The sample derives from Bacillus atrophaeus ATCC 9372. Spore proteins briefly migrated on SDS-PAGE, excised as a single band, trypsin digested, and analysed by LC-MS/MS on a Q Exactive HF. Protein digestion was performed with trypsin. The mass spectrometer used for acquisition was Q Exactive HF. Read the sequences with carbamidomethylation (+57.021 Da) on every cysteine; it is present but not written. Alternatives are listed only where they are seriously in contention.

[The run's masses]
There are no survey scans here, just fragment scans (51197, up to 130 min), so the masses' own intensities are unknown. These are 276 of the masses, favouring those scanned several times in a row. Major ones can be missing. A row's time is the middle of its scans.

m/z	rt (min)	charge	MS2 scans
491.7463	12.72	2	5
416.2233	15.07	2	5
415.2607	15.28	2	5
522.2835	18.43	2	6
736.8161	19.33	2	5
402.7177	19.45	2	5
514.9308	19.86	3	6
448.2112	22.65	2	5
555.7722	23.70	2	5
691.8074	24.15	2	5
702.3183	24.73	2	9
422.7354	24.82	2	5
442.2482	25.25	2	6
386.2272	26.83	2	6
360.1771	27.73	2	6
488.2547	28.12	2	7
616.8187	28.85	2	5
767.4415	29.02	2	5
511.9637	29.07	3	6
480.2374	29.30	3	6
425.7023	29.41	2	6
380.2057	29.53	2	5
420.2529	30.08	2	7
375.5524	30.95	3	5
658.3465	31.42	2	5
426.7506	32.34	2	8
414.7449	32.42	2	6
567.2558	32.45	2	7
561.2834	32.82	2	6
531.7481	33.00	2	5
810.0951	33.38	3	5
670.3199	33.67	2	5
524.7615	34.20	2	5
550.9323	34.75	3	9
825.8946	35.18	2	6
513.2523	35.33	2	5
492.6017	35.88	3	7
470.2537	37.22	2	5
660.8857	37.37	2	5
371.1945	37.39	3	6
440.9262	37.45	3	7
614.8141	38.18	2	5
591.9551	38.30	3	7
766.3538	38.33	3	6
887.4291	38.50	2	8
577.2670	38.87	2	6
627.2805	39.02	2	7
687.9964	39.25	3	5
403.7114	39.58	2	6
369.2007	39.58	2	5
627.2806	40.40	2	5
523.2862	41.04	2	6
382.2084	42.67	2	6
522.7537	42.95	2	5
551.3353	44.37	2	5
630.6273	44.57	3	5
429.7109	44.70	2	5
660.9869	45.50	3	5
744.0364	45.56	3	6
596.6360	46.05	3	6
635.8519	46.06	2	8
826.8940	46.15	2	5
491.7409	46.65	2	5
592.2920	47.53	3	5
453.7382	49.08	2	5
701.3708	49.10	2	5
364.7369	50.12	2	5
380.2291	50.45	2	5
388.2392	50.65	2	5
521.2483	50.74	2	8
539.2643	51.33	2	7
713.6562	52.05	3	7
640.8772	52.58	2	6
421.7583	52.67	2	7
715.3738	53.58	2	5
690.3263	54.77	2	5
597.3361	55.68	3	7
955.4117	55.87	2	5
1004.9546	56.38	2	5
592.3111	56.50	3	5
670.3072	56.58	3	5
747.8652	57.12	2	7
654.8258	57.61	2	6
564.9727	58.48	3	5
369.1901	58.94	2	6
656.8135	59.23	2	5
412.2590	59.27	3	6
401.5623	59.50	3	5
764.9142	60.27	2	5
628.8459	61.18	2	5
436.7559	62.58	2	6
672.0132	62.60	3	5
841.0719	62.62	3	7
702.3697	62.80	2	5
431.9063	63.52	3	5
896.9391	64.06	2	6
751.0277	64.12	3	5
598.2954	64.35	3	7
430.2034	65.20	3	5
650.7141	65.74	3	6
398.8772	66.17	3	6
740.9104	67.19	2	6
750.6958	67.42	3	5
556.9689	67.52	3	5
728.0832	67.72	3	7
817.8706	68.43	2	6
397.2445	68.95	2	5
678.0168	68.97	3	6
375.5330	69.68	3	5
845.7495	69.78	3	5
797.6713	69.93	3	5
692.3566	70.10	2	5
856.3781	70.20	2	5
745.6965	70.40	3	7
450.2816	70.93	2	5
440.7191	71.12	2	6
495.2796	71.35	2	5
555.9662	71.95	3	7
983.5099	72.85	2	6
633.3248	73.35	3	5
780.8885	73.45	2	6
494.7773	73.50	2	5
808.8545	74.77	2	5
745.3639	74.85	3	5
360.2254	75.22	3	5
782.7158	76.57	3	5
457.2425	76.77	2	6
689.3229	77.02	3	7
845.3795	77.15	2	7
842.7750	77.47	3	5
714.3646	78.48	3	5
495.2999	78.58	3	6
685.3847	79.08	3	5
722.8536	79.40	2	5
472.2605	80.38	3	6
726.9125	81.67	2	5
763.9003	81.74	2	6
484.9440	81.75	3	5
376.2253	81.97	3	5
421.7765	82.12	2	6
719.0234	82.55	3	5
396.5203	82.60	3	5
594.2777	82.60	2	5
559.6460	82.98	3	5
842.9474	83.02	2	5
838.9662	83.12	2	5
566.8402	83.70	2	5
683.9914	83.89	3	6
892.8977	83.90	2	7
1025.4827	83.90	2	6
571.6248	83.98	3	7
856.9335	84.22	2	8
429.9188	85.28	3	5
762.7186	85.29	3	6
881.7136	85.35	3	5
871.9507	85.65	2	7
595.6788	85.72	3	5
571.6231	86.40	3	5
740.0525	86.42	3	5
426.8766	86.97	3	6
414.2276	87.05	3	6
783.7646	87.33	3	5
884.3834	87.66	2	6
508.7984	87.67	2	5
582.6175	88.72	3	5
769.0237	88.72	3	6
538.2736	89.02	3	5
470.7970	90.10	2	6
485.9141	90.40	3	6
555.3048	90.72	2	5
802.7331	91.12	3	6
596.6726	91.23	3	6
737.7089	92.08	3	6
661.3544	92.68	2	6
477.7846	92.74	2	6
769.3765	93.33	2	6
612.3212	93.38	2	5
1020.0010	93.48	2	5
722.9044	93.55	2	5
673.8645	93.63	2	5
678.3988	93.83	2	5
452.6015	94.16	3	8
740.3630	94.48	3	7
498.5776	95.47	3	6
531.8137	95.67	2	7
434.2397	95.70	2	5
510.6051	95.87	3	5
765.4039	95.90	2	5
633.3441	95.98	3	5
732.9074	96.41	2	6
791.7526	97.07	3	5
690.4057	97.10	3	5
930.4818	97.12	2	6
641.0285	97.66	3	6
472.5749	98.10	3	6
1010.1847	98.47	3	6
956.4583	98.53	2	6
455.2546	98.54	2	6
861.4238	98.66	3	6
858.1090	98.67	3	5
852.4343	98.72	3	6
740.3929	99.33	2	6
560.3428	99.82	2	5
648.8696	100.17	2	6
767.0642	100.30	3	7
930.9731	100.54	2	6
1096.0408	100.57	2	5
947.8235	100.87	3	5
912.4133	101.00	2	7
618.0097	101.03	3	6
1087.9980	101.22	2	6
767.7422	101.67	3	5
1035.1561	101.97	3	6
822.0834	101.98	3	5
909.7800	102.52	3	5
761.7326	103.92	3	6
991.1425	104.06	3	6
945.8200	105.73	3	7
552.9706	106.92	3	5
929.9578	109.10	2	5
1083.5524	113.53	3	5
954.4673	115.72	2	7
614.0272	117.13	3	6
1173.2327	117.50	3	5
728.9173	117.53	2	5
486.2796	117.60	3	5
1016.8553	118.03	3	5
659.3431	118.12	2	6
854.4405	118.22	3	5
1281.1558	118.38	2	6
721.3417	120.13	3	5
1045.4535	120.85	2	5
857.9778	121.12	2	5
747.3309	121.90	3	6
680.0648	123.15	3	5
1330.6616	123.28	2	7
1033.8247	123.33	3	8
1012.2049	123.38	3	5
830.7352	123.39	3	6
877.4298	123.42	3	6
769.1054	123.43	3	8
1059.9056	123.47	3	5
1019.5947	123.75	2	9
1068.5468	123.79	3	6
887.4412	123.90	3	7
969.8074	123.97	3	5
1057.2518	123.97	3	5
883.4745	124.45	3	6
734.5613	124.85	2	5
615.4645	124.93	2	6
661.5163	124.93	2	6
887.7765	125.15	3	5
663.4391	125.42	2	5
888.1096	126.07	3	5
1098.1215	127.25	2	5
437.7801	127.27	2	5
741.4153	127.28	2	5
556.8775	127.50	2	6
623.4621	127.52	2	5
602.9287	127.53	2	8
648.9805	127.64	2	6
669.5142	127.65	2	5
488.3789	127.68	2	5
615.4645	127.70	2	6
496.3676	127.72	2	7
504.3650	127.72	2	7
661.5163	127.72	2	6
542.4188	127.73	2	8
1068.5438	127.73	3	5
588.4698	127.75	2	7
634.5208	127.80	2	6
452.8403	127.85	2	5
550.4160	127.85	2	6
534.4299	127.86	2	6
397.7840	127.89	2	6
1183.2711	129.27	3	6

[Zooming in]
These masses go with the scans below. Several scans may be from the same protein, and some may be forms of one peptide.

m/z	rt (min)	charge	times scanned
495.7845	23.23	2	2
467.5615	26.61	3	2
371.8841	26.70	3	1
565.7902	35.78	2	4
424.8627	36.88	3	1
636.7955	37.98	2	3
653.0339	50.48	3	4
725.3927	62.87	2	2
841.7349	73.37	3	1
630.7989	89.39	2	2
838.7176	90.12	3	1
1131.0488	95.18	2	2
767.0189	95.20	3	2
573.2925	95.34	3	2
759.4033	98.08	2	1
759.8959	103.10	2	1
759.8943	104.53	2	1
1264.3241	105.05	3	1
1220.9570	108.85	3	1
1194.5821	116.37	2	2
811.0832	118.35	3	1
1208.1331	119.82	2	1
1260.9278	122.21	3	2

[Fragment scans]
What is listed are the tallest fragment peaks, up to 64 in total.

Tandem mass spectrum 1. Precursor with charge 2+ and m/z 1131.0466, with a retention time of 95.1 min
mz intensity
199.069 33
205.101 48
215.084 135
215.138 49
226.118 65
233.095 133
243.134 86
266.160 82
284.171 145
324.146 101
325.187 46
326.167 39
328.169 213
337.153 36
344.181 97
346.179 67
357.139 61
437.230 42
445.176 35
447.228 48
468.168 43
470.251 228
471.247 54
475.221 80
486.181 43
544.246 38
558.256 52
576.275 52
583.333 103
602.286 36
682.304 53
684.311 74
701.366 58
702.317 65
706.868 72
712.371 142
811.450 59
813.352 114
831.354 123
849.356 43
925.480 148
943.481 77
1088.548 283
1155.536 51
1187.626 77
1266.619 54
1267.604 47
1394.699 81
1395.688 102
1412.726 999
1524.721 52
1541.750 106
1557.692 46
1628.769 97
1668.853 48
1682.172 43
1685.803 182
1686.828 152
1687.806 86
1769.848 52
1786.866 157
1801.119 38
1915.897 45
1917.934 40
Sequences that fit:
- MTIETGSEPQVYNVEIWHK: 99%
Source protein: Lipoprotein (BATR1942_21055, A0ABM5M4P2)
Assigned peaks:
- a2, 205.10
- b2-H2O, 215.08
- internal-TI, 215.14
- internal-PQ, 226.12
- b2, 233.10
- internal-IE, 243.13
- y2-H2O, 266.16
- y2, 284.17
- internal-WH, 324.15
- internal-PQV, 325.19
- internal-TIE-H2O, 326.17
- b3-H2O, 328.17
- internal-TIE, 344.18
- b3, 346.18
- internal-IWH, 437.23
- a4, 447.23
- y3, 470.25
- b4, 475.22
- b5-H2O, 558.26
- b5, 576.28
- y4, 583.33
- b7-H2O, 702.32
- y11 2+, 706.87
- y5, 712.37
- y6, 811.45
- b8-H2O, 831.35
- b8, 849.36
- y7, 925.48
- y8, 1088.55
- b11-H2O, 1155.54
- y9, 1187.63
- y11-H2O, 1394.70
- y11-NH3, 1395.69
- y11, 1412.73
- y12-NH3, 1524.72
- y12, 1541.75
- y14, 1685.80
- y15-NH3, 1769.85
- y15, 1786.87
- y16, 1915.90

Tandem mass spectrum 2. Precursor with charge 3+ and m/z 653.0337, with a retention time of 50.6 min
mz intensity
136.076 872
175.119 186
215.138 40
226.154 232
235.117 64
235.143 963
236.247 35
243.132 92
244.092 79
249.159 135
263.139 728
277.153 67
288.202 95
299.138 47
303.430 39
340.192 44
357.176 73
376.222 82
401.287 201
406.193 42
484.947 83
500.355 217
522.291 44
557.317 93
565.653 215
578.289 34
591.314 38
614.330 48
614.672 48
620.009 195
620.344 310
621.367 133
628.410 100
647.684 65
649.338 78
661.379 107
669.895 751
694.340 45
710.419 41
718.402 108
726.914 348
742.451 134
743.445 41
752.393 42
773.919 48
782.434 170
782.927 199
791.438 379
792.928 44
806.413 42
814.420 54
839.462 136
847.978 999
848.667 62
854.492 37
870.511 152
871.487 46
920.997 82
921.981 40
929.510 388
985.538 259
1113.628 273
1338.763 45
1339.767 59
Sequences that fit:
- VYLENPKKDQNQVILR: 99%
Source protein: Lipoprotein (BATR1942_21055, A0ABM5M4P2)
Assigned peaks:
- imm. Y, 136.08
- y1, 175.12
- internal-LE-CO, 215.14
- internal-PK, 226.15
- a2, 235.14
- internal-LE, 243.13
- internal-EN, 244.09
- internal-YL-CO, 249.16
- b2, 263.14
- internal-YL, 277.15
- y2, 288.20
- internal-LEN, 357.18
- b3, 376.22
- y3, 401.29
- internal-YLE, 406.19
- y4, 500.36
- y9 2+, 557.32
- y14 3+, 565.65
- y15 3+, 620.01
- y15 3+ isotope, 620.34
- y10 2+, 621.37
- y5, 628.41
- y11-NH3 2+, 661.38
- y11 2+, 669.90
- y12-NH3 2+, 718.40
- y12 2+, 726.91
- y6, 742.45
- y13-H2O 2+, 782.43
- y13-NH3 2+, 782.93
- y13 2+, 791.44
- y14-NH3 2+, 839.46
- y14 2+, 847.98
- y7, 870.51
- y15-NH3 2+, 921.00
- y15 2+, 929.51
- y8, 985.54
- y9, 1113.63
- y11, 1338.76
- y11 isotope, 1339.77

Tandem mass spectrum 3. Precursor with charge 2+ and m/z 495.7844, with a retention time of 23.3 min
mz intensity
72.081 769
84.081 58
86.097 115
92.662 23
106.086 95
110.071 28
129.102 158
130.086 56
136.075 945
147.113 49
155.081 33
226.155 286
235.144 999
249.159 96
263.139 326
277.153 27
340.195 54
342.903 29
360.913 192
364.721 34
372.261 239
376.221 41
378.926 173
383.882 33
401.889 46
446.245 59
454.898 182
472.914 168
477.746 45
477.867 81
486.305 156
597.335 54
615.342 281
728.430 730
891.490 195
Relative to scan 2, this peptide measures about 966.53 Da lighter. Recurring here: that scan's b2 and b3. Moved by the same mass, divided by the ion's charge: that scan's y14 2+ to 364.72 (y6 2+ here), y15 2+ to 446.25 (y7 2+ here).
Sequences that fit:
- VYLENPKK: 99%
Source protein: Lipoprotein (BATR1942_21055, A0ABM5M4P2)
Assigned peaks:
- imm. V, 72.08
- imm. K-NH3, 84.08
- imm. L/I, 86.10
- y1-H2O, 129.10
- y1-NH3, 130.09
- imm. Y, 136.08
- y1, 147.11
- internal-PK, 226.16
- a2, 235.14
- internal-YL-CO, 249.16
- b2, 263.14
- internal-YL, 277.15
- internal-NPK, 340.20
- y6 2+, 364.72
- y3, 372.26
- b3, 376.22
- y7 2+, 446.25
- y4, 486.31
- y5-H2O, 597.34
- y5, 615.34
- y6, 728.43
- y7, 891.49

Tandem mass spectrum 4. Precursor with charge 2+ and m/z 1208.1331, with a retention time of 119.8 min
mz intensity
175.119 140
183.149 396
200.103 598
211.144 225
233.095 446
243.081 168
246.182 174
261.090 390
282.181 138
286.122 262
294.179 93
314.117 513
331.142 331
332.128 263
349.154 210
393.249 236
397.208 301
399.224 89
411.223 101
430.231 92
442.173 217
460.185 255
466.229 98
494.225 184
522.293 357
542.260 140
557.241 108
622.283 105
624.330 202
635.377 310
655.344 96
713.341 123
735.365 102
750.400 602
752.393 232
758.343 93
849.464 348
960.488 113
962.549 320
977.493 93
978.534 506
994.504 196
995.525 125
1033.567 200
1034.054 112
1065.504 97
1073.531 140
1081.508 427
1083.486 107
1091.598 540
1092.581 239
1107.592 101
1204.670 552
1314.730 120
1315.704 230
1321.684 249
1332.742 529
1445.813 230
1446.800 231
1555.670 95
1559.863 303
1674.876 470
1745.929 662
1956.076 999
Sequences that fit:
- EMAQPIADNLQLELVDIEFVK: 99%
Source protein: Ribosome maturation factor RimP (rimP, A0ABM5LWW4)
Assigned peaks:
- internal-PI-CO, 183.15
- internal-AQ, 200.10
- internal-PI, 211.14
- a2, 233.10
- b2-H2O, 243.08
- y2, 246.18
- b2, 261.09
- internal-PIA, 282.18
- b3-H2O, 314.12
- internal-MAQ, 331.14
- b3, 332.13
- y3, 393.25
- internal-PIAD, 397.21
- b4-H2O, 442.17
- b4, 460.19
- y4, 522.29
- b5, 557.24
- internal-PIADNL, 624.33
- y5, 635.38
- y6, 750.40
- y7, 849.46
- y8, 962.55
- y17 2+, 978.53
- y18-H2O 2+, 1033.57
- y18-NH3 2+, 1034.05
- b10-H2O, 1065.50
- y9, 1091.60
- y10, 1204.67
- y11-H2O, 1314.73
- y11-NH3, 1315.70
- y11, 1332.74
- y12, 1445.81
- y13, 1559.86
- y14, 1674.88
- y15, 1745.93
- y17, 1956.08

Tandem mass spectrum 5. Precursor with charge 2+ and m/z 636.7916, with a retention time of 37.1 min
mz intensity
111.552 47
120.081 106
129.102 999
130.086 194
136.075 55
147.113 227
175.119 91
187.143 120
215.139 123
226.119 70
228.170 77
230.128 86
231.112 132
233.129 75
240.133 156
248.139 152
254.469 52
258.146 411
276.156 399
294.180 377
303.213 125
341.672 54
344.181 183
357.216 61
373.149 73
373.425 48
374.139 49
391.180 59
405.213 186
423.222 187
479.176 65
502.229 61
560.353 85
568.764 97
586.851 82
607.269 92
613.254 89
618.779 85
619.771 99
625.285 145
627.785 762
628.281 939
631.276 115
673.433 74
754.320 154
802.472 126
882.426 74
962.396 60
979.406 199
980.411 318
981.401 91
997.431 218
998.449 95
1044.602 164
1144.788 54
Sequences that fit:
- QFDKESFDEK: 99%
Source protein: Lipoprotein (BATR1942_21055, A0ABM5M4P2)
Assigned peaks:
- imm. F, 120.08
- y1-H2O, 129.10
- y1-NH3, 130.09
- y1, 147.11
- a2, 248.14
- y2-H2O, 258.15
- y2, 276.16
- b3-H2O, 373.15
- b3-NH3, 374.14
- y3, 391.18
- internal-ESFD, 479.18
- b4-NH3, 502.23
- y5-H2O, 607.27
- y5, 625.29
- precursor-H2O 2+, 627.79
- precursor-NH3 2+, 628.28
- b5-NH3, 631.28
- y6, 754.32
- y7, 882.43
- b8-H2O, 979.41
- b8-NH3, 980.41
- b8, 997.43
Further peaks fit a co-eluting peptide: VKEIEISGIRK (2+), giving b2 228.17, y2 303.21, b3 357.22, y5 560.35, y6 673.43, y9 1044.60

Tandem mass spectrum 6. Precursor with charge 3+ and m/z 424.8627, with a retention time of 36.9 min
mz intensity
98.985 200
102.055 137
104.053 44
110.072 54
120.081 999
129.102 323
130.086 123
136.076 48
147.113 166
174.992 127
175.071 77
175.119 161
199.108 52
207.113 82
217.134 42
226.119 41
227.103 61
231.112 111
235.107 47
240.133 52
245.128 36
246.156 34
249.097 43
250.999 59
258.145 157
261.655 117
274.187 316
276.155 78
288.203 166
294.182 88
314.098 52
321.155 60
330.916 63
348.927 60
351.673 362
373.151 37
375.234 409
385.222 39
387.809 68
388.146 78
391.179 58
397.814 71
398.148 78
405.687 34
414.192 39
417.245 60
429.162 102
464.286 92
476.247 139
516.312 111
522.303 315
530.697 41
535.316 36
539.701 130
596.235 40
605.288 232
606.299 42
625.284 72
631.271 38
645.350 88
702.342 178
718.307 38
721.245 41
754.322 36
The same neutral mass as scan 5, in a different charge state and at about the same time. The peaks in common include scan 5's y1, y2, y3, y5 and y6.
Sequences that fit:
- QFDKESFDEK: 99%
Source protein: Lipoprotein (BATR1942_21055, A0ABM5M4P2)
Assigned peaks:
- imm. E, 102.06
- imm. F, 120.08
- y1-H2O, 129.10
- y1-NH3, 130.09
- y1, 147.11
- y2-H2O, 258.15
- y2, 276.16
- b3-H2O, 373.15
- y3, 391.18
- y5, 625.28
- b5-NH3, 631.27
- b6-NH3, 718.31
- y6, 754.32

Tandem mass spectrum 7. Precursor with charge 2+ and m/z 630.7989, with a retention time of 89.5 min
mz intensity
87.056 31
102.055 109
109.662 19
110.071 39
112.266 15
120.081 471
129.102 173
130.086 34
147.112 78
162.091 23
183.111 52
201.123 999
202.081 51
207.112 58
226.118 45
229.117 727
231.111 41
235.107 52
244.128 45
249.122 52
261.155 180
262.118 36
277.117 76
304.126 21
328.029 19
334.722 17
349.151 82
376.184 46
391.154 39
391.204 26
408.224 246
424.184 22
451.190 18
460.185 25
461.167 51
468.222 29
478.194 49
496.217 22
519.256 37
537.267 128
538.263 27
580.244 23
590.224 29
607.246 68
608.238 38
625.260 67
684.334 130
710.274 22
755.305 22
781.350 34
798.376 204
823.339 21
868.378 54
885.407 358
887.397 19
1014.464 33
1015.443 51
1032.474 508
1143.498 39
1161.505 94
Sequences that fit:
- VEFSNFEFNK: 99%
Source protein: Lipoprotein (BATR1942_21055, A0ABM5M4P2)
Assigned peaks:
- imm. N, 87.06
- imm. E, 102.06
- imm. F, 120.08
- y1-H2O, 129.10
- y1-NH3, 130.09
- y1, 147.11
- a2, 201.12
- internal-SN, 202.08
- internal-FS-CO, 207.11
- b2, 229.12
- internal-FS, 235.11
- y2-NH3, 244.13
- internal-EF-CO, 249.12
- y2, 261.16
- internal-NF, 262.12
- internal-EF, 277.12
- internal-FSN, 349.15
- b3, 376.18
- y3, 408.22
- internal-FEF, 424.18
- internal-EFSN, 478.19
- internal-FSNF, 496.22
- y4-H2O, 519.26
- y4, 537.27
- y5, 684.33
- y6-NH3, 781.35
- y6, 798.38
- y7-NH3, 868.38
- y7, 885.41
- y8-H2O, 1014.46
- y8-NH3, 1015.44
- y8, 1032.47
- y9-H2O, 1143.50
- y9, 1161.51

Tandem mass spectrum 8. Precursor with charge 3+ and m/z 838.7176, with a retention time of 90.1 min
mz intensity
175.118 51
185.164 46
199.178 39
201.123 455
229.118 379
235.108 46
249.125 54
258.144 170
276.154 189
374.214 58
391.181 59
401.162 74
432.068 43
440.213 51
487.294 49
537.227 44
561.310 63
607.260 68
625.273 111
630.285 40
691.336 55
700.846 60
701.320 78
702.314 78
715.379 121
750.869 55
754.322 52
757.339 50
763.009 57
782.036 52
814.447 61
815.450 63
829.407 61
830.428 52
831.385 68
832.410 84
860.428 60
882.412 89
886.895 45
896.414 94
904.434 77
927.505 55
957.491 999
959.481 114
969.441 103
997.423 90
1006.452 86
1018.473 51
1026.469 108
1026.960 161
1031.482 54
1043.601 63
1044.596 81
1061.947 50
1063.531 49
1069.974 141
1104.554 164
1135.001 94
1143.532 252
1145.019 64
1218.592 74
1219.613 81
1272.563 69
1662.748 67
Compared with scan 5, this peptide measures about 1241.56 Da heavier. Shared peaks include scan 5's y2, y3, y5, y6 and y7.
Sequences that fit:
- VEFSNFEFNKQFDKESFDEK: 99%
Source protein: Lipoprotein (BATR1942_21055, A0ABM5M4P2)
Assigned peaks:
- a2, 201.12
- b2, 229.12
- y2-H2O, 258.14
- y2, 276.15
- y3, 391.18
- y5-H2O, 607.26
- y5, 625.27
- y11 2+, 700.85
- y6, 754.32
- y13 2+, 831.39
- y7, 882.41
- y14-H2O 2+, 886.90
- y15 2+, 969.44
- y8, 997.42
- y16 2+, 1026.47
- y17 2+, 1069.97
- y18-NH3 2+, 1135.00
- y18 2+, 1143.53
- y10, 1272.56

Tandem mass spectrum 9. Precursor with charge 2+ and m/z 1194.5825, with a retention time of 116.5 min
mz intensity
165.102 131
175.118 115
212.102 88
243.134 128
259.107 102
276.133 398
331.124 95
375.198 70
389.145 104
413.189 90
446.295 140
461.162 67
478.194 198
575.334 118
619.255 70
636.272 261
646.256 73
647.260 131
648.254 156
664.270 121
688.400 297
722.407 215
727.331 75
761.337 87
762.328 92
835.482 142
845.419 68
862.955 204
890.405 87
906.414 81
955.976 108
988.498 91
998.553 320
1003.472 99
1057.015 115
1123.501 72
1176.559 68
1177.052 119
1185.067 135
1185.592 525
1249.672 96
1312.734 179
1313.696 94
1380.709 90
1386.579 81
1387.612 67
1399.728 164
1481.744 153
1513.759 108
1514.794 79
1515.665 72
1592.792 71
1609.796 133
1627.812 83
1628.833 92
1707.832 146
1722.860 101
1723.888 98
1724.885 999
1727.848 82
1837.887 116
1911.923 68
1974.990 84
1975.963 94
Sequences that fit:
- FQSDWPNNSSQVYLFESLVK: 99%
Source protein: Lipoprotein (BATR1942_21055, A0ABM5M4P2)
Assigned peaks:
- internal-PN, 212.10
- b2-NH3, 259.11
- b2, 276.13
- internal-QSD, 331.12
- internal-SDW, 389.15
- y4, 446.30
- b4-NH3, 461.16
- b4, 478.19
- y5, 575.33
- a5, 636.27
- b5-H2O, 646.26
- b5, 664.27
- y6, 722.41
- b6, 761.34
- y7, 835.48
- y15 2+, 862.96
- y16 2+, 955.98
- y8, 998.55
- y18 2+, 1057.02
- precursor-H2O 2+, 1185.59
- y11, 1312.73
- y12, 1399.73
- y14-H2O, 1609.80
- y14, 1627.81
- y15-NH3, 1707.83
- y15, 1724.89

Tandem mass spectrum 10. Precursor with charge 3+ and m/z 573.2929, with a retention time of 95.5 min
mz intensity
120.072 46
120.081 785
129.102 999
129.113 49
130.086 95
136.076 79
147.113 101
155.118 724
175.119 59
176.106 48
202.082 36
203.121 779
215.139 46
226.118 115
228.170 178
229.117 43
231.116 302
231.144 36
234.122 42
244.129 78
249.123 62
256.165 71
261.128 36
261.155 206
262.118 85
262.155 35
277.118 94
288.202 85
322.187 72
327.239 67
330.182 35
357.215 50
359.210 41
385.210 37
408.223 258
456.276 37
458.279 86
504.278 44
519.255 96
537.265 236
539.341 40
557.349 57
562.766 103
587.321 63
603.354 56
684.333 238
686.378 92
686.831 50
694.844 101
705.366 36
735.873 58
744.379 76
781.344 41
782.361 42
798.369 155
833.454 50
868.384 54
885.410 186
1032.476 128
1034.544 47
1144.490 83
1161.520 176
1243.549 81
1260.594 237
Compared with scan 7, the neutral mass is about 457.27 Da heavier. Recurring here: scan 7's y2, y3, y4, y5, y6, y7, y8 and y9. Shifted by that mass: that scan's b3 to 833.45 (b7 here).
Sequences that fit:
- VMVKVEFSNFEFNK: 99%
Source protein: Lipoprotein (BATR1942_21055, A0ABM5M4P2)
Assigned peaks:
- imm. F, 120.08
- y1-H2O, 129.10
- y1-NH3, 130.09
- y1, 147.11
- internal-SN, 202.08
- a2, 203.12
- internal-VK, 228.17
- internal-VE, 229.12
- b2, 231.12
- internal-NF-CO, 234.12
- y2-NH3, 244.13
- internal-EF-CO, 249.12
- y2, 261.16
- internal-NF, 262.12
- internal-EF, 277.12
- internal-VKV, 327.24
- b3, 330.18
- internal-KVE, 357.22
- internal-MVK, 359.21
- y3, 408.22
- b4, 458.28
- internal-KVEF, 504.28
- y4-H2O, 519.26
- y4, 537.27
- b5-H2O, 539.34
- b5, 557.35
- y5, 684.33
- y11 2+, 694.84
- y12-NH3 2+, 735.87
- y12 2+, 744.38
- y6-NH3, 781.34
- y6, 798.37
- b7, 833.45
- y7-NH3, 868.38
- y7, 885.41
- y8, 1032.48
- y9-NH3, 1144.49
- y9, 1161.52
- y10-NH3, 1243.55
- y10, 1260.59

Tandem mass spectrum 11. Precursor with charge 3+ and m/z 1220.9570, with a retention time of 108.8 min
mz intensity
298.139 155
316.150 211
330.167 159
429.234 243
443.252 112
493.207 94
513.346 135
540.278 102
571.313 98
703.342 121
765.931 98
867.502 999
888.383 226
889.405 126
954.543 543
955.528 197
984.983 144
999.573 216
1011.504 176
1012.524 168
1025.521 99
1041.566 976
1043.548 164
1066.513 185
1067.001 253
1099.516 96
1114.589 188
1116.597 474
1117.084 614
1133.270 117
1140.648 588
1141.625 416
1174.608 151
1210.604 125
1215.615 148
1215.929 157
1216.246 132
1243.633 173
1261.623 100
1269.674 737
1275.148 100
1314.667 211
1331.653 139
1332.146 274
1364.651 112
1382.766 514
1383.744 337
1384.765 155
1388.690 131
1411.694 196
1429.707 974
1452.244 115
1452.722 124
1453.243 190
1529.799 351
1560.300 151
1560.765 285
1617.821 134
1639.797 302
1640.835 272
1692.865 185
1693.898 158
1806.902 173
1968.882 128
Sequences that fit:
- VSELLSEKLDEADPISQNYFLEVSSPGAERPLK: 99%
Source protein: Ribosome maturation factor RimP (rimP, A0ABM5LWW4)
Assigned peaks:
- b3-H2O, 298.14
- b3, 316.15
- internal-SEL, 330.17
- b4, 429.23
- internal-SELL, 443.25
- y4, 513.35
- internal-PISQN, 540.28
- internal-PISQNY, 703.34
- y8, 867.50
- y9, 954.54
- b18 2+, 984.98
- b9, 999.57
- y18 2+, 1011.50
- y10, 1041.57
- b19 2+, 1066.51
- b10, 1114.59
- y20 2+, 1116.60
- y11, 1140.65
- b11, 1243.63
- y12, 1269.67
- b12, 1314.67
- y24 2+, 1331.65
- y24 2+ isotope, 1332.15
- y13, 1382.77
- b25-H2O 2+, 1388.69
- b13-H2O, 1411.69
- b13, 1429.71
- y26 2+, 1452.24
- y28 2+, 1560.30
- y15, 1692.87

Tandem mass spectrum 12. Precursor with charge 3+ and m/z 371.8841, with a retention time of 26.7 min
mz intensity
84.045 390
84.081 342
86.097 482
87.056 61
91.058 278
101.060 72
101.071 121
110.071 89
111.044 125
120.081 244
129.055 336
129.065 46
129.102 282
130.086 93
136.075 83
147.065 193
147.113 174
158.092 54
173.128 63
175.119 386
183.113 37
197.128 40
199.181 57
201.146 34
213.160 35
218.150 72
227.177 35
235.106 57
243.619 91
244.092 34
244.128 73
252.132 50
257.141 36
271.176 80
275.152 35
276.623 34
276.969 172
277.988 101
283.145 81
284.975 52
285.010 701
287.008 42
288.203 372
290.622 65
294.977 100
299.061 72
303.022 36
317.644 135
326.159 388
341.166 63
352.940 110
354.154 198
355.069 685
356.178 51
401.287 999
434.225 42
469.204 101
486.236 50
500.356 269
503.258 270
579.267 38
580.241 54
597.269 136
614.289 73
Against scan 2, this peptide measures about 843.45 Da lighter. Recurring here: that scan's y1, y2, y3 and y4.
Sequences that fit:
- KDQNQVILR: 99%
Source protein: Lipoprotein (BATR1942_21055, A0ABM5M4P2)
Assigned peaks:
- imm. Q-NH3, 84.05
- imm. K-NH3, 84.08
- imm. L/I, 86.10
- imm. N, 87.06
- imm. Q, 101.07
- y1-NH3, 158.09
- y1, 175.12
- y3 2+, 201.15
- b4-NH3 2+, 235.11
- b4 2+, 243.62
- b2, 244.13
- y2-NH3, 271.18
- y2, 288.20
- y3, 401.29
- b4-NH3, 469.20
- y4, 500.36
- b5-NH3, 597.27
- b5, 614.29

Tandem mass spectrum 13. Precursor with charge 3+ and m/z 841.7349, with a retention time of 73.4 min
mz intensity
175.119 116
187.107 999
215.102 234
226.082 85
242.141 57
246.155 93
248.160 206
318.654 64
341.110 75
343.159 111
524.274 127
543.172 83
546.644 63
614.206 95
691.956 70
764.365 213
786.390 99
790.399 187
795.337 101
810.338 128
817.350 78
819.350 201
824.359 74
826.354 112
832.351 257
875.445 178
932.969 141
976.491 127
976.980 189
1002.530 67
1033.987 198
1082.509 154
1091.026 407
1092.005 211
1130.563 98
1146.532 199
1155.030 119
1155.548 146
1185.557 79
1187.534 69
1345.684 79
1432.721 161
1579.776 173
Sequences that fit:
- DVQNDSDAVFSSKESKYVFETK: 99%
Source protein: Lipoprotein (BATR1942_21055, A0ABM5M4P2)
Assigned peaks:
- a2, 187.11
- b2, 215.10
- y2, 248.16
- b3, 343.16
- y4, 524.27
- y6, 786.39
- y13 2+, 790.40
- y15 2+, 875.45
- y16 2+, 932.97
- y17 2+, 976.49
- y18 2+, 1033.99
- y19-NH3 2+, 1082.51
- y19 2+, 1091.03
- y9, 1130.56
- y20-NH3 2+, 1146.53
- y20 2+, 1155.03
- y11, 1345.68
- y12, 1432.72
- y13, 1579.78

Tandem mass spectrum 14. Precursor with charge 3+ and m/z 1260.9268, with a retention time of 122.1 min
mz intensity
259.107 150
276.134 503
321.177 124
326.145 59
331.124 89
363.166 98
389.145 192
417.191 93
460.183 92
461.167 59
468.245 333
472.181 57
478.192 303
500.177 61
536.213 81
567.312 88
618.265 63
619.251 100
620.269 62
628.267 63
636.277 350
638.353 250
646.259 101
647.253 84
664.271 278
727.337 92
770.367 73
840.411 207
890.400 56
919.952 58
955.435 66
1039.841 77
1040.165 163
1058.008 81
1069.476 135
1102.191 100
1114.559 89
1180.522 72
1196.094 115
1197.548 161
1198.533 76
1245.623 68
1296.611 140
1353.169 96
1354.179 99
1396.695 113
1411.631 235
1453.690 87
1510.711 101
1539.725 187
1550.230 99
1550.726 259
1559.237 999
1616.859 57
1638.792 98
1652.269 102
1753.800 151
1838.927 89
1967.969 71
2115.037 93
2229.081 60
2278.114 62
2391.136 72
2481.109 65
Relative to scan 9, this peptide measures about 1392.61 Da heavier. Recurring here: scan 9's b2, b4 and b5. Shifted by that mass, divided by the ion's charge: scan 9's y4 to 1838.93 (y17 here), y5 to 1967.97 (y18 here), y6 to 2115.04 (y19 here), y8 to 2391.14 (y21 here), y15 2+ to 1559.24 (y28 2+ here).
Sequences that fit:
- FQSDWPNNSSQVYLFESLVKDVQNDSDAVFSSK: 99%
Source protein: Lipoprotein (BATR1942_21055, A0ABM5M4P2)
Assigned peaks:
- b2-NH3, 259.11
- b2, 276.13
- y3, 321.18
- internal-PNN, 326.15
- internal-QSD, 331.12
- b3, 363.17
- internal-SDW, 389.15
- b4-H2O, 460.18
- b4-NH3, 461.17
- y4, 468.25
- b4, 478.19
- y5, 567.31
- internal-PNNSSQ, 628.27
- a5, 636.28
- y6, 638.35
- b5-H2O, 646.26
- b5-NH3, 647.25
- b5, 664.27
- y14 2+, 770.37
- y8, 840.41
- y17 2+, 919.95
- y9, 955.44
- y19 2+, 1058.01
- y10, 1069.48
- y20 2+, 1114.56
- y11-NH3, 1180.52
- y21 2+, 1196.09
- y11, 1197.55
- y22 2+, 1245.62
- y12, 1296.61
- y24 2+, 1353.17
- y25 2+, 1396.70
- y13, 1411.63
- y26 2+, 1453.69
- y27 2+, 1510.71
- y14, 1539.73
- y28-H2O 2+, 1550.23
- y28-NH3 2+, 1550.73
- y28 2+, 1559.24
- y15, 1638.79
- y29 2+, 1652.27
- y17, 1838.93
- y18, 1967.97
- y19, 2115.04
- y21, 2391.14

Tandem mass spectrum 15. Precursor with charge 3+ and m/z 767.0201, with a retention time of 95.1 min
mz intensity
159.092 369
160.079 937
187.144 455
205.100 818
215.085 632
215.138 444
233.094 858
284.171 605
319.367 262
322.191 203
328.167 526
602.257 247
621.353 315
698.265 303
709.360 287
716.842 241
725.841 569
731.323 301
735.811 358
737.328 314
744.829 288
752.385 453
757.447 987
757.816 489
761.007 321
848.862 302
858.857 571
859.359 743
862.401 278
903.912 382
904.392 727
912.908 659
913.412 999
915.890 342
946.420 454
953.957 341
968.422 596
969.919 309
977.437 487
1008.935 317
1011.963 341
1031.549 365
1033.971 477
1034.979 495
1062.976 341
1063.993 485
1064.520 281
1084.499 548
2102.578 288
Sequences that fit:
- MTIETGSEPQVYNVEIWHK with a potassium ion in place of a proton (+37.956 Da); the site is not settled: 40%
Source protein: Lipoprotein (BATR1942_21055, A0ABM5M4P2), if the peptide is right
Assigned peaks:
- imm. W, 159.09
- internal-TI-CO, 187.14
- a2, 205.10
- b2-H2O, 215.09
- internal-TI, 215.14
- b2, 233.09
- y2, 284.17
- b3-H2O, 328.17
- y11-H2O 2+, 716.84
- y11 2+, 725.84
- precursor-H2O 3+, 761.01
- y14 2+, 862.40
- y15-H2O 2+, 903.91
- y15-NH3 2+, 904.39
- y15 2+, 912.91
- y15 2+ isotope, 913.41
- b9, 946.42
- y16-H2O 2+, 968.42
- y16 2+, 977.44
- y17 2+, 1033.97
- y18 2+, 1084.50

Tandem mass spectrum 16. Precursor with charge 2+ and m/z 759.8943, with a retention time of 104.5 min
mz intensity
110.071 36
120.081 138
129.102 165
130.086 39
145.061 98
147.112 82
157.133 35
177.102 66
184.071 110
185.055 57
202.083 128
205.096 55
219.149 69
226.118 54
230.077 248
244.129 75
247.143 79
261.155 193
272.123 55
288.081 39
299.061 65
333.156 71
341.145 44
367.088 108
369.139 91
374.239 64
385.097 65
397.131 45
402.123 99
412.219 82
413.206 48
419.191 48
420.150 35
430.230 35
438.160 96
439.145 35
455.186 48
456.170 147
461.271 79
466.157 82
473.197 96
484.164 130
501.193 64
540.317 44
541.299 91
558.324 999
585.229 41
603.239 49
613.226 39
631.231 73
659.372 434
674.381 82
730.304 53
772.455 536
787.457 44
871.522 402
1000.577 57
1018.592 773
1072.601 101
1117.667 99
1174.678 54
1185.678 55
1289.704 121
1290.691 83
Sequences that fit:
- NDN[Deamidated]GVFVLTPSLNK: 99%
Source protein: Lipoprotein (BATR1942_21055, A0ABM5M4P2)
Assigned peaks:
- imm. F, 120.08
- y1-H2O, 129.10
- y1-NH3, 130.09
- y1, 147.11
- a2, 202.08
- internal-VF-CO, 219.15
- b2, 230.08
- y2-NH3, 244.13
- internal-VF, 247.14
- y2, 261.16
- internal-N[Deamidated]GV, 272.12
- internal-DN[Deamidated]G, 288.08
- y3, 374.24
- b4-NH3, 385.10
- b4, 402.12
- internal-PSLN, 412.22
- internal-N[Deamidated]GVF, 419.19
- y4, 461.27
- a5, 473.20
- b5-NH3, 484.16
- b5, 501.19
- y5-H2O, 540.32
- y5-NH3, 541.30
- y5, 558.32
- b6-NH3, 631.23
- y6, 659.37
- b7-NH3, 730.30
- y7, 772.46
- y8, 871.52
- y9-H2O, 1000.58
- y9, 1018.59
- y10, 1117.67
- y11, 1174.68
- y12, 1289.70

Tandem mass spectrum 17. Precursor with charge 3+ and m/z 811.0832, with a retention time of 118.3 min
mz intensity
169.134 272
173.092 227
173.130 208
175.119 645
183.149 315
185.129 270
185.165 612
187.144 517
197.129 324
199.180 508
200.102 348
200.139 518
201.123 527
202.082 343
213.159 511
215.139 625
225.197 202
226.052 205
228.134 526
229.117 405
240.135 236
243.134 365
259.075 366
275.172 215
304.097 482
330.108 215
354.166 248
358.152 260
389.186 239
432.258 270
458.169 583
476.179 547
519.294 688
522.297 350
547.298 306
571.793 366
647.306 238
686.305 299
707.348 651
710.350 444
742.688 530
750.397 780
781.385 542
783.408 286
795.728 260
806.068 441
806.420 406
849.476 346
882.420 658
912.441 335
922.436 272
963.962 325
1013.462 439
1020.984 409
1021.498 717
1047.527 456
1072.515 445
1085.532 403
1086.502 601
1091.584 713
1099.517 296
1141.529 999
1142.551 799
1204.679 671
Relative to scan 4, the neutral mass is about 15.98 Da heavier. Shared peaks include that scan's y4, y6, y7, y9 and y10.
Sequences that fit:
- EM[Oxidation]AQPIADNLQLELVDIEFVK: 90%
Source protein: Ribosome maturation factor RimP (rimP, A0ABM5LWW4)
Assigned peaks:
- y3 2+, 197.13
- b2-H2O, 259.08
- b3-H2O, 330.11
- b4-H2O, 458.17
- b4, 476.18
- y4, 522.30
- b6, 686.31
- y6, 750.40
- y7, 849.48
- y9, 1091.58
- b10, 1099.52
- y10, 1204.68

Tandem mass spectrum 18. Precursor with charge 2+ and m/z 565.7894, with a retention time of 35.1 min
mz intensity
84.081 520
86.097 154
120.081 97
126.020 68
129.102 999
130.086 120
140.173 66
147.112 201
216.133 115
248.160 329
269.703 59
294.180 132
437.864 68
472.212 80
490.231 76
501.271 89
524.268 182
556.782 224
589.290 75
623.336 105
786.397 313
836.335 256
Relative to scan 13, this peptide measures about 1392.62 Da lighter. The peaks in common include that scan's y2, y4 and y6.
Sequences that fit:
- ESKYVFETK: 99%
Source protein: Lipoprotein (BATR1942_21055, A0ABM5M4P2)
Assigned peaks:
- imm. K-NH3, 84.08
- imm. F, 120.08
- y1-H2O, 129.10
- y1-NH3, 130.09
- y1, 147.11
- internal-SK, 216.13
- y2, 248.16
- b4-H2O, 490.23
- y8 2+, 501.27
- y4, 524.27
- precursor-H2O 2+, 556.78
- b5-H2O, 589.29
- y5, 623.34
- y6, 786.40

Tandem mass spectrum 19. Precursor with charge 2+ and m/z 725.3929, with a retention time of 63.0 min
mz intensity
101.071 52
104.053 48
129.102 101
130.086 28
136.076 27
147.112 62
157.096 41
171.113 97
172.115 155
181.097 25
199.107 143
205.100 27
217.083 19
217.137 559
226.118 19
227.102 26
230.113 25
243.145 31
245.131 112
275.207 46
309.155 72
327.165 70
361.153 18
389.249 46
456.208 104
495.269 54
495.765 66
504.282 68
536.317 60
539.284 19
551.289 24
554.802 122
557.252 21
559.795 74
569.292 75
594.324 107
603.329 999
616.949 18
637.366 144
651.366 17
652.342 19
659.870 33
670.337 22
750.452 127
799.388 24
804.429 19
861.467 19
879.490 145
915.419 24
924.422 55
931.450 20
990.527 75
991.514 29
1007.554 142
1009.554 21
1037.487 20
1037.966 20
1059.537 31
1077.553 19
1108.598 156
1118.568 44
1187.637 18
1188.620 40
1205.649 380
Sequences that fit:
- MLPTQEITFNKK: 99%
Source protein: Lipoprotein (BATR1942_21055, A0ABM5M4P2)
Assigned peaks:
- imm. Q, 101.07
- imm. M, 104.05
- y1-H2O, 129.10
- y1-NH3, 130.09
- y1, 147.11
- internal-PT-CO, 171.11
- internal-PT-H2O, 181.10
- internal-PT, 199.11
- a2, 217.14
- internal-TQ, 230.11
- internal-NK, 243.15
- b2, 245.13
- y2, 275.21
- internal-PTQ-H2O, 309.16
- internal-PTQ, 327.17
- y3, 389.25
- internal-PTQE, 456.21
- y8-H2O 2+, 495.27
- y8-NH3 2+, 495.77
- y8 2+, 504.28
- y4, 536.32
- y9 2+, 554.80
- internal-PTQEI, 569.29
- y10-H2O 2+, 594.32
- y10 2+, 603.33
- y5, 637.37
- b11 2+, 652.34
- y11 2+, 659.87
- internal-PTQEIT, 670.34
- y6, 750.45
- y7, 879.49
- y8-NH3, 990.53
- y8, 1007.55
- y9, 1108.60
- y10-H2O, 1187.64
- y10-NH3, 1188.62
- y10, 1205.65

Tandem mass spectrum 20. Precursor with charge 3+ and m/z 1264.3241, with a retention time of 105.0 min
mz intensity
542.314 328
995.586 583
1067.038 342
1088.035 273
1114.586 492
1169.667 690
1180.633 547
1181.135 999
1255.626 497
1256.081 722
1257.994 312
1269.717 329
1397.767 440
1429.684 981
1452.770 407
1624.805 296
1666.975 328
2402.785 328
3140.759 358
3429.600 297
Sequences that fit:
- VSELLSEKLDEADPISQN[Deamidated]YFLEVSSPGAERPLKK isolated at M+1: 40%
- VSELLSEKLDEADPISQ[Deamidated]NYFLEVSSPGAERPLKK isolated at M+1: 10%
- VSELLSEKLDEADPISQNYFLEVSSPGAERPLKK isolated at M+2: 10%
Source protein: Ribosome maturation factor RimP (rimP, A0ABM5LWW4), if the peptide is right
Assigned peaks for the leading candidate:
- b5, 542.31
- y9, 995.59
- y19-H2O 2+, 1067.04
- b10, 1114.59
- y11, 1169.67
- y21 2+, 1181.14
- precursor-H2O 3+, 1257.99
- y13, 1397.77
- b13, 1429.68
- y29 2+, 1624.81

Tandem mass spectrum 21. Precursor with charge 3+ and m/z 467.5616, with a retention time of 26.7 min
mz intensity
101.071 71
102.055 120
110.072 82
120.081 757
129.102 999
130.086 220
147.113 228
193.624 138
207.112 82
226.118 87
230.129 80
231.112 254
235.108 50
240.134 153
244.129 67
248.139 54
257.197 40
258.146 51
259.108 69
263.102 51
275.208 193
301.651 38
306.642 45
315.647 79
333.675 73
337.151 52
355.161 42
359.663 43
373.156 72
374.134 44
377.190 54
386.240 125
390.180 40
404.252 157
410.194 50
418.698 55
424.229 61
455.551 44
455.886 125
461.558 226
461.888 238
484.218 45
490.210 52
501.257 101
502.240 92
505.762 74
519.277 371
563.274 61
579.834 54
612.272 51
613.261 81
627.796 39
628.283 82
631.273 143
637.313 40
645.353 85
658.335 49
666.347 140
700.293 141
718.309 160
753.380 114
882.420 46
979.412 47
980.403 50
Compared with scan 5, this peptide measures about 128.09 Da heavier. Shared peaks include scan 5's y1. Shifted by that mass: scan 5's y2 to 404.25 (y3 here), y3 to 519.28 (y4 here), y5 to 753.38 (y6 here), y6 to 882.42 (y7 here).
Sequences that fit:
- QFDKESFDEKK: 99%
Source protein: Lipoprotein (BATR1942_21055, A0ABM5M4P2)
Assigned peaks:
- a1, 101.07
- imm. E, 102.06
- imm. F, 120.08
- y1-H2O, 129.10
- y1-NH3, 130.09
- y1, 147.11
- y3-H2O 2+, 193.62
- internal-SF-CO, 207.11
- internal-SF, 235.11
- internal-KE-H2O, 240.13
- internal-DK, 244.13
- a2, 248.14
- y2-H2O, 257.20
- internal-KE, 258.15
- b2-NH3, 259.11
- internal-FD, 263.10
- y2, 275.21
- b5-H2O 2+, 315.65
- y5 2+, 333.68
- b3-NH3, 374.13
- y6 2+, 377.19
- y3-H2O, 386.24
- y3, 404.25
- precursor-H2O 3+, 461.56
- precursor-NH3 3+, 461.89
- b8-H2O 2+, 490.21
- y8 2+, 505.76
- y4, 519.28
- y9 2+, 563.27
- b5-NH3, 631.27
- y5, 666.35
- b6-NH3, 718.31
- y6, 753.38
- y7, 882.42
- b8-H2O, 979.41
- b8-NH3, 980.40

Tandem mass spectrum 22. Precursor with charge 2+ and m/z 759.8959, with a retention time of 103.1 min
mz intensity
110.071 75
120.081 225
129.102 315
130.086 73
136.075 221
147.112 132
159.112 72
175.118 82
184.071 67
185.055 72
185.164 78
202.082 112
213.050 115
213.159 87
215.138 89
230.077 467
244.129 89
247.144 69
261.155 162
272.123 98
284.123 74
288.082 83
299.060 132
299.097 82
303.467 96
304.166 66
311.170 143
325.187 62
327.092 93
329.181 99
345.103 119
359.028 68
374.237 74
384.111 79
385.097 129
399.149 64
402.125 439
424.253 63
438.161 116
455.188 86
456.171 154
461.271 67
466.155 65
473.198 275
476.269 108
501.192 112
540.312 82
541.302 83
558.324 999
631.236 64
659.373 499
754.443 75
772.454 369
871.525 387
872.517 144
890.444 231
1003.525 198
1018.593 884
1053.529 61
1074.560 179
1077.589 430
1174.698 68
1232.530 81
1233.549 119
Same precursor as scan 16. The peaks in common include that scan's y2, y3, y4, y5, y6, y7, y8 and y9.
Sequences that fit:
- NDN[Deamidated]GVFVLTPSLNK: 99%
Source protein: Lipoprotein (BATR1942_21055, A0ABM5M4P2)
Assigned peaks:
- imm. F, 120.08
- y1-H2O, 129.10
- y1-NH3, 130.09
- y1, 147.11
- internal-VL-CO, 185.16
- a2, 202.08
- b2-NH3, 213.05
- internal-VL, 213.16
- internal-LT, 215.14
- b2, 230.08
- y2-NH3, 244.13
- internal-VF, 247.14
- y2, 261.16
- internal-N[Deamidated]GV, 272.12
- internal-DN[Deamidated]G, 288.08
- internal-GVF, 304.17
- b3-H2O, 327.09
- b3, 345.10
- y3, 374.24
- b4-H2O, 384.11
- b4-NH3, 385.10
- b4, 402.13
- y4, 461.27
- a5, 473.20
- b5, 501.19
- y5-H2O, 540.31
- y5-NH3, 541.30
- y5, 558.32
- b6-NH3, 631.24
- y6, 659.37
- y7-H2O, 754.44
- y7, 772.45
- y8, 871.53
- y9, 1018.59

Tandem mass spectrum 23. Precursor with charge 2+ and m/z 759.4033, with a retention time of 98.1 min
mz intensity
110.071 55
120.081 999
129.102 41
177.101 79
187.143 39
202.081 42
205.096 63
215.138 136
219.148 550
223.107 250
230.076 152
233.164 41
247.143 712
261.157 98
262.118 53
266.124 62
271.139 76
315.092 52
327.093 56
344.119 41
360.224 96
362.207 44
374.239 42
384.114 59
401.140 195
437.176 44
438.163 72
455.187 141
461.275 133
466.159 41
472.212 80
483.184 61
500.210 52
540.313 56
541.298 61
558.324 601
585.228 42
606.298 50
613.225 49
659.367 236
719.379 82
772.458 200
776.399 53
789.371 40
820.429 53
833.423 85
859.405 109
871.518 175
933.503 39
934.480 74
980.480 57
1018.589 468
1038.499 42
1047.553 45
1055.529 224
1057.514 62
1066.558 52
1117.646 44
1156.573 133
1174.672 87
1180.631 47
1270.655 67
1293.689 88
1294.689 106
Against scan 16, the neutral mass is about 0.98 Da lighter. Shared peaks include that scan's y4, y5, y6, y7, y8, y9, y10 and y11. Shifted by that mass: that scan's b4 to 401.14, b5 to 500.21.
Sequences that fit:
- NDNGVFVLTPSLNK: 99%
Source protein: Lipoprotein (BATR1942_21055, A0ABM5M4P2)
Assigned peaks:
- imm. F, 120.08
- y1-H2O, 129.10
- internal-LT-CO, 187.14
- a2, 202.08
- internal-LT, 215.14
- internal-VF-CO, 219.15
- b2, 230.08
- internal-VF, 247.14
- y2, 261.16
- internal-NGV, 271.14
- b3-NH3, 327.09
- b3, 344.12
- internal-FVL, 360.22
- y3, 374.24
- b4-NH3, 384.11
- b4, 401.14
- y4, 461.28
- a5, 472.21
- b5-NH3, 483.18
- b5, 500.21
- y5-H2O, 540.31
- y5-NH3, 541.30
- y5, 558.32
- y6, 659.37
- y7, 772.46
- y8, 871.52
- y9, 1018.59
- b10, 1057.51
- y10, 1117.65
- y11, 1174.67

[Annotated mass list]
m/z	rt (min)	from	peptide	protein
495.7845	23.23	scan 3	VYLENPKK	Lipoprotein (A0ABM5M4P2)
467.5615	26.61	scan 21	QFDKESFDEKK	Lipoprotein (A0ABM5M4P2)
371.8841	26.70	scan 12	KDQNQVILR	Lipoprotein (A0ABM5M4P2)
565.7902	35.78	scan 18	ESKYVFETK	Lipoprotein (A0ABM5M4P2)
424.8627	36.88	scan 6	QFDKESFDEK	Lipoprotein (A0ABM5M4P2)
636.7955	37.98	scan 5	QFDKESFDEK	Lipoprotein (A0ABM5M4P2)
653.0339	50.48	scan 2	VYLENPKKDQNQVILR	Lipoprotein (A0ABM5M4P2)
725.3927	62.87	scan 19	MLPTQEITFNKK	Lipoprotein (A0ABM5M4P2)
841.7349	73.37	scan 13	DVQNDSDAVFSSKESKYVFETK	Lipoprotein (A0ABM5M4P2)
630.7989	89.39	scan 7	VEFSNFEFNK	Lipoprotein (A0ABM5M4P2)
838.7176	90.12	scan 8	VEFSNFEFNKQFDKESFDEK	Lipoprotein (A0ABM5M4P2)
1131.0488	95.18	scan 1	MTIETGSEPQVYNVEIWHK	Lipoprotein (A0ABM5M4P2)
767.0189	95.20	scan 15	MTIETGSEPQVYNVEIWHK plus a potassium ion in place of a proton (+37.956 Da), site not determined (only a guess)	Lipoprotein (A0ABM5M4P2), if the peptide is right
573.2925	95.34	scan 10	VMVKVEFSNFEFNK	Lipoprotein (A0ABM5M4P2)
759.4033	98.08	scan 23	NDNGVFVLTPSLNK	Lipoprotein (A0ABM5M4P2)
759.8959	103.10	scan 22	NDN[Deamidated]GVFVLTPSLNK	Lipoprotein (A0ABM5M4P2)
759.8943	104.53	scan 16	NDN[Deamidated]GVFVLTPSLNK	Lipoprotein (A0ABM5M4P2)
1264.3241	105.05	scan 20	VSELLSEKLDEADPISQN[Deamidated]YFLEVSSPGAERPLKK isolated at M+1 (only a guess)	rimP, if the peptide is right
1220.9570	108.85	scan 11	VSELLSEKLDEADPISQNYFLEVSSPGAERPLK	rimP
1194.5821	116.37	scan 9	FQSDWPNNSSQVYLFESLVK	Lipoprotein (A0ABM5M4P2)
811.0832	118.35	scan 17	EM[Oxidation]AQPIADNLQLELVDIEFVK	rimP
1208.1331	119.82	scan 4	EMAQPIADNLQLELVDIEFVK	rimP
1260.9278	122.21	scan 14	FQSDWPNNSSQVYLFESLVKDVQNDSDAVFSSK	Lipoprotein (A0ABM5M4P2)

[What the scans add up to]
- Scans 1, 2, 3, 5, 6, 7, 8, 9, 10, 12, 13, 14, 16, 18, 19, 21, 22 and 23: 15 peptides of Lipoprotein (BATR1942_21055, A0ABM5M4P2). These scans cover residues 49-67, 74-103, 107-148, 156-167 and 183-207 of its 335 residues. Scan 15 may belong here too.
- Scans 4, 11 and 17: 2 peptides of Ribosome maturation factor RimP (rimP, A0ABM5LWW4). These scans cover residues 11-31 and 56-88 of its 157 residues. Scan 20 may belong here too.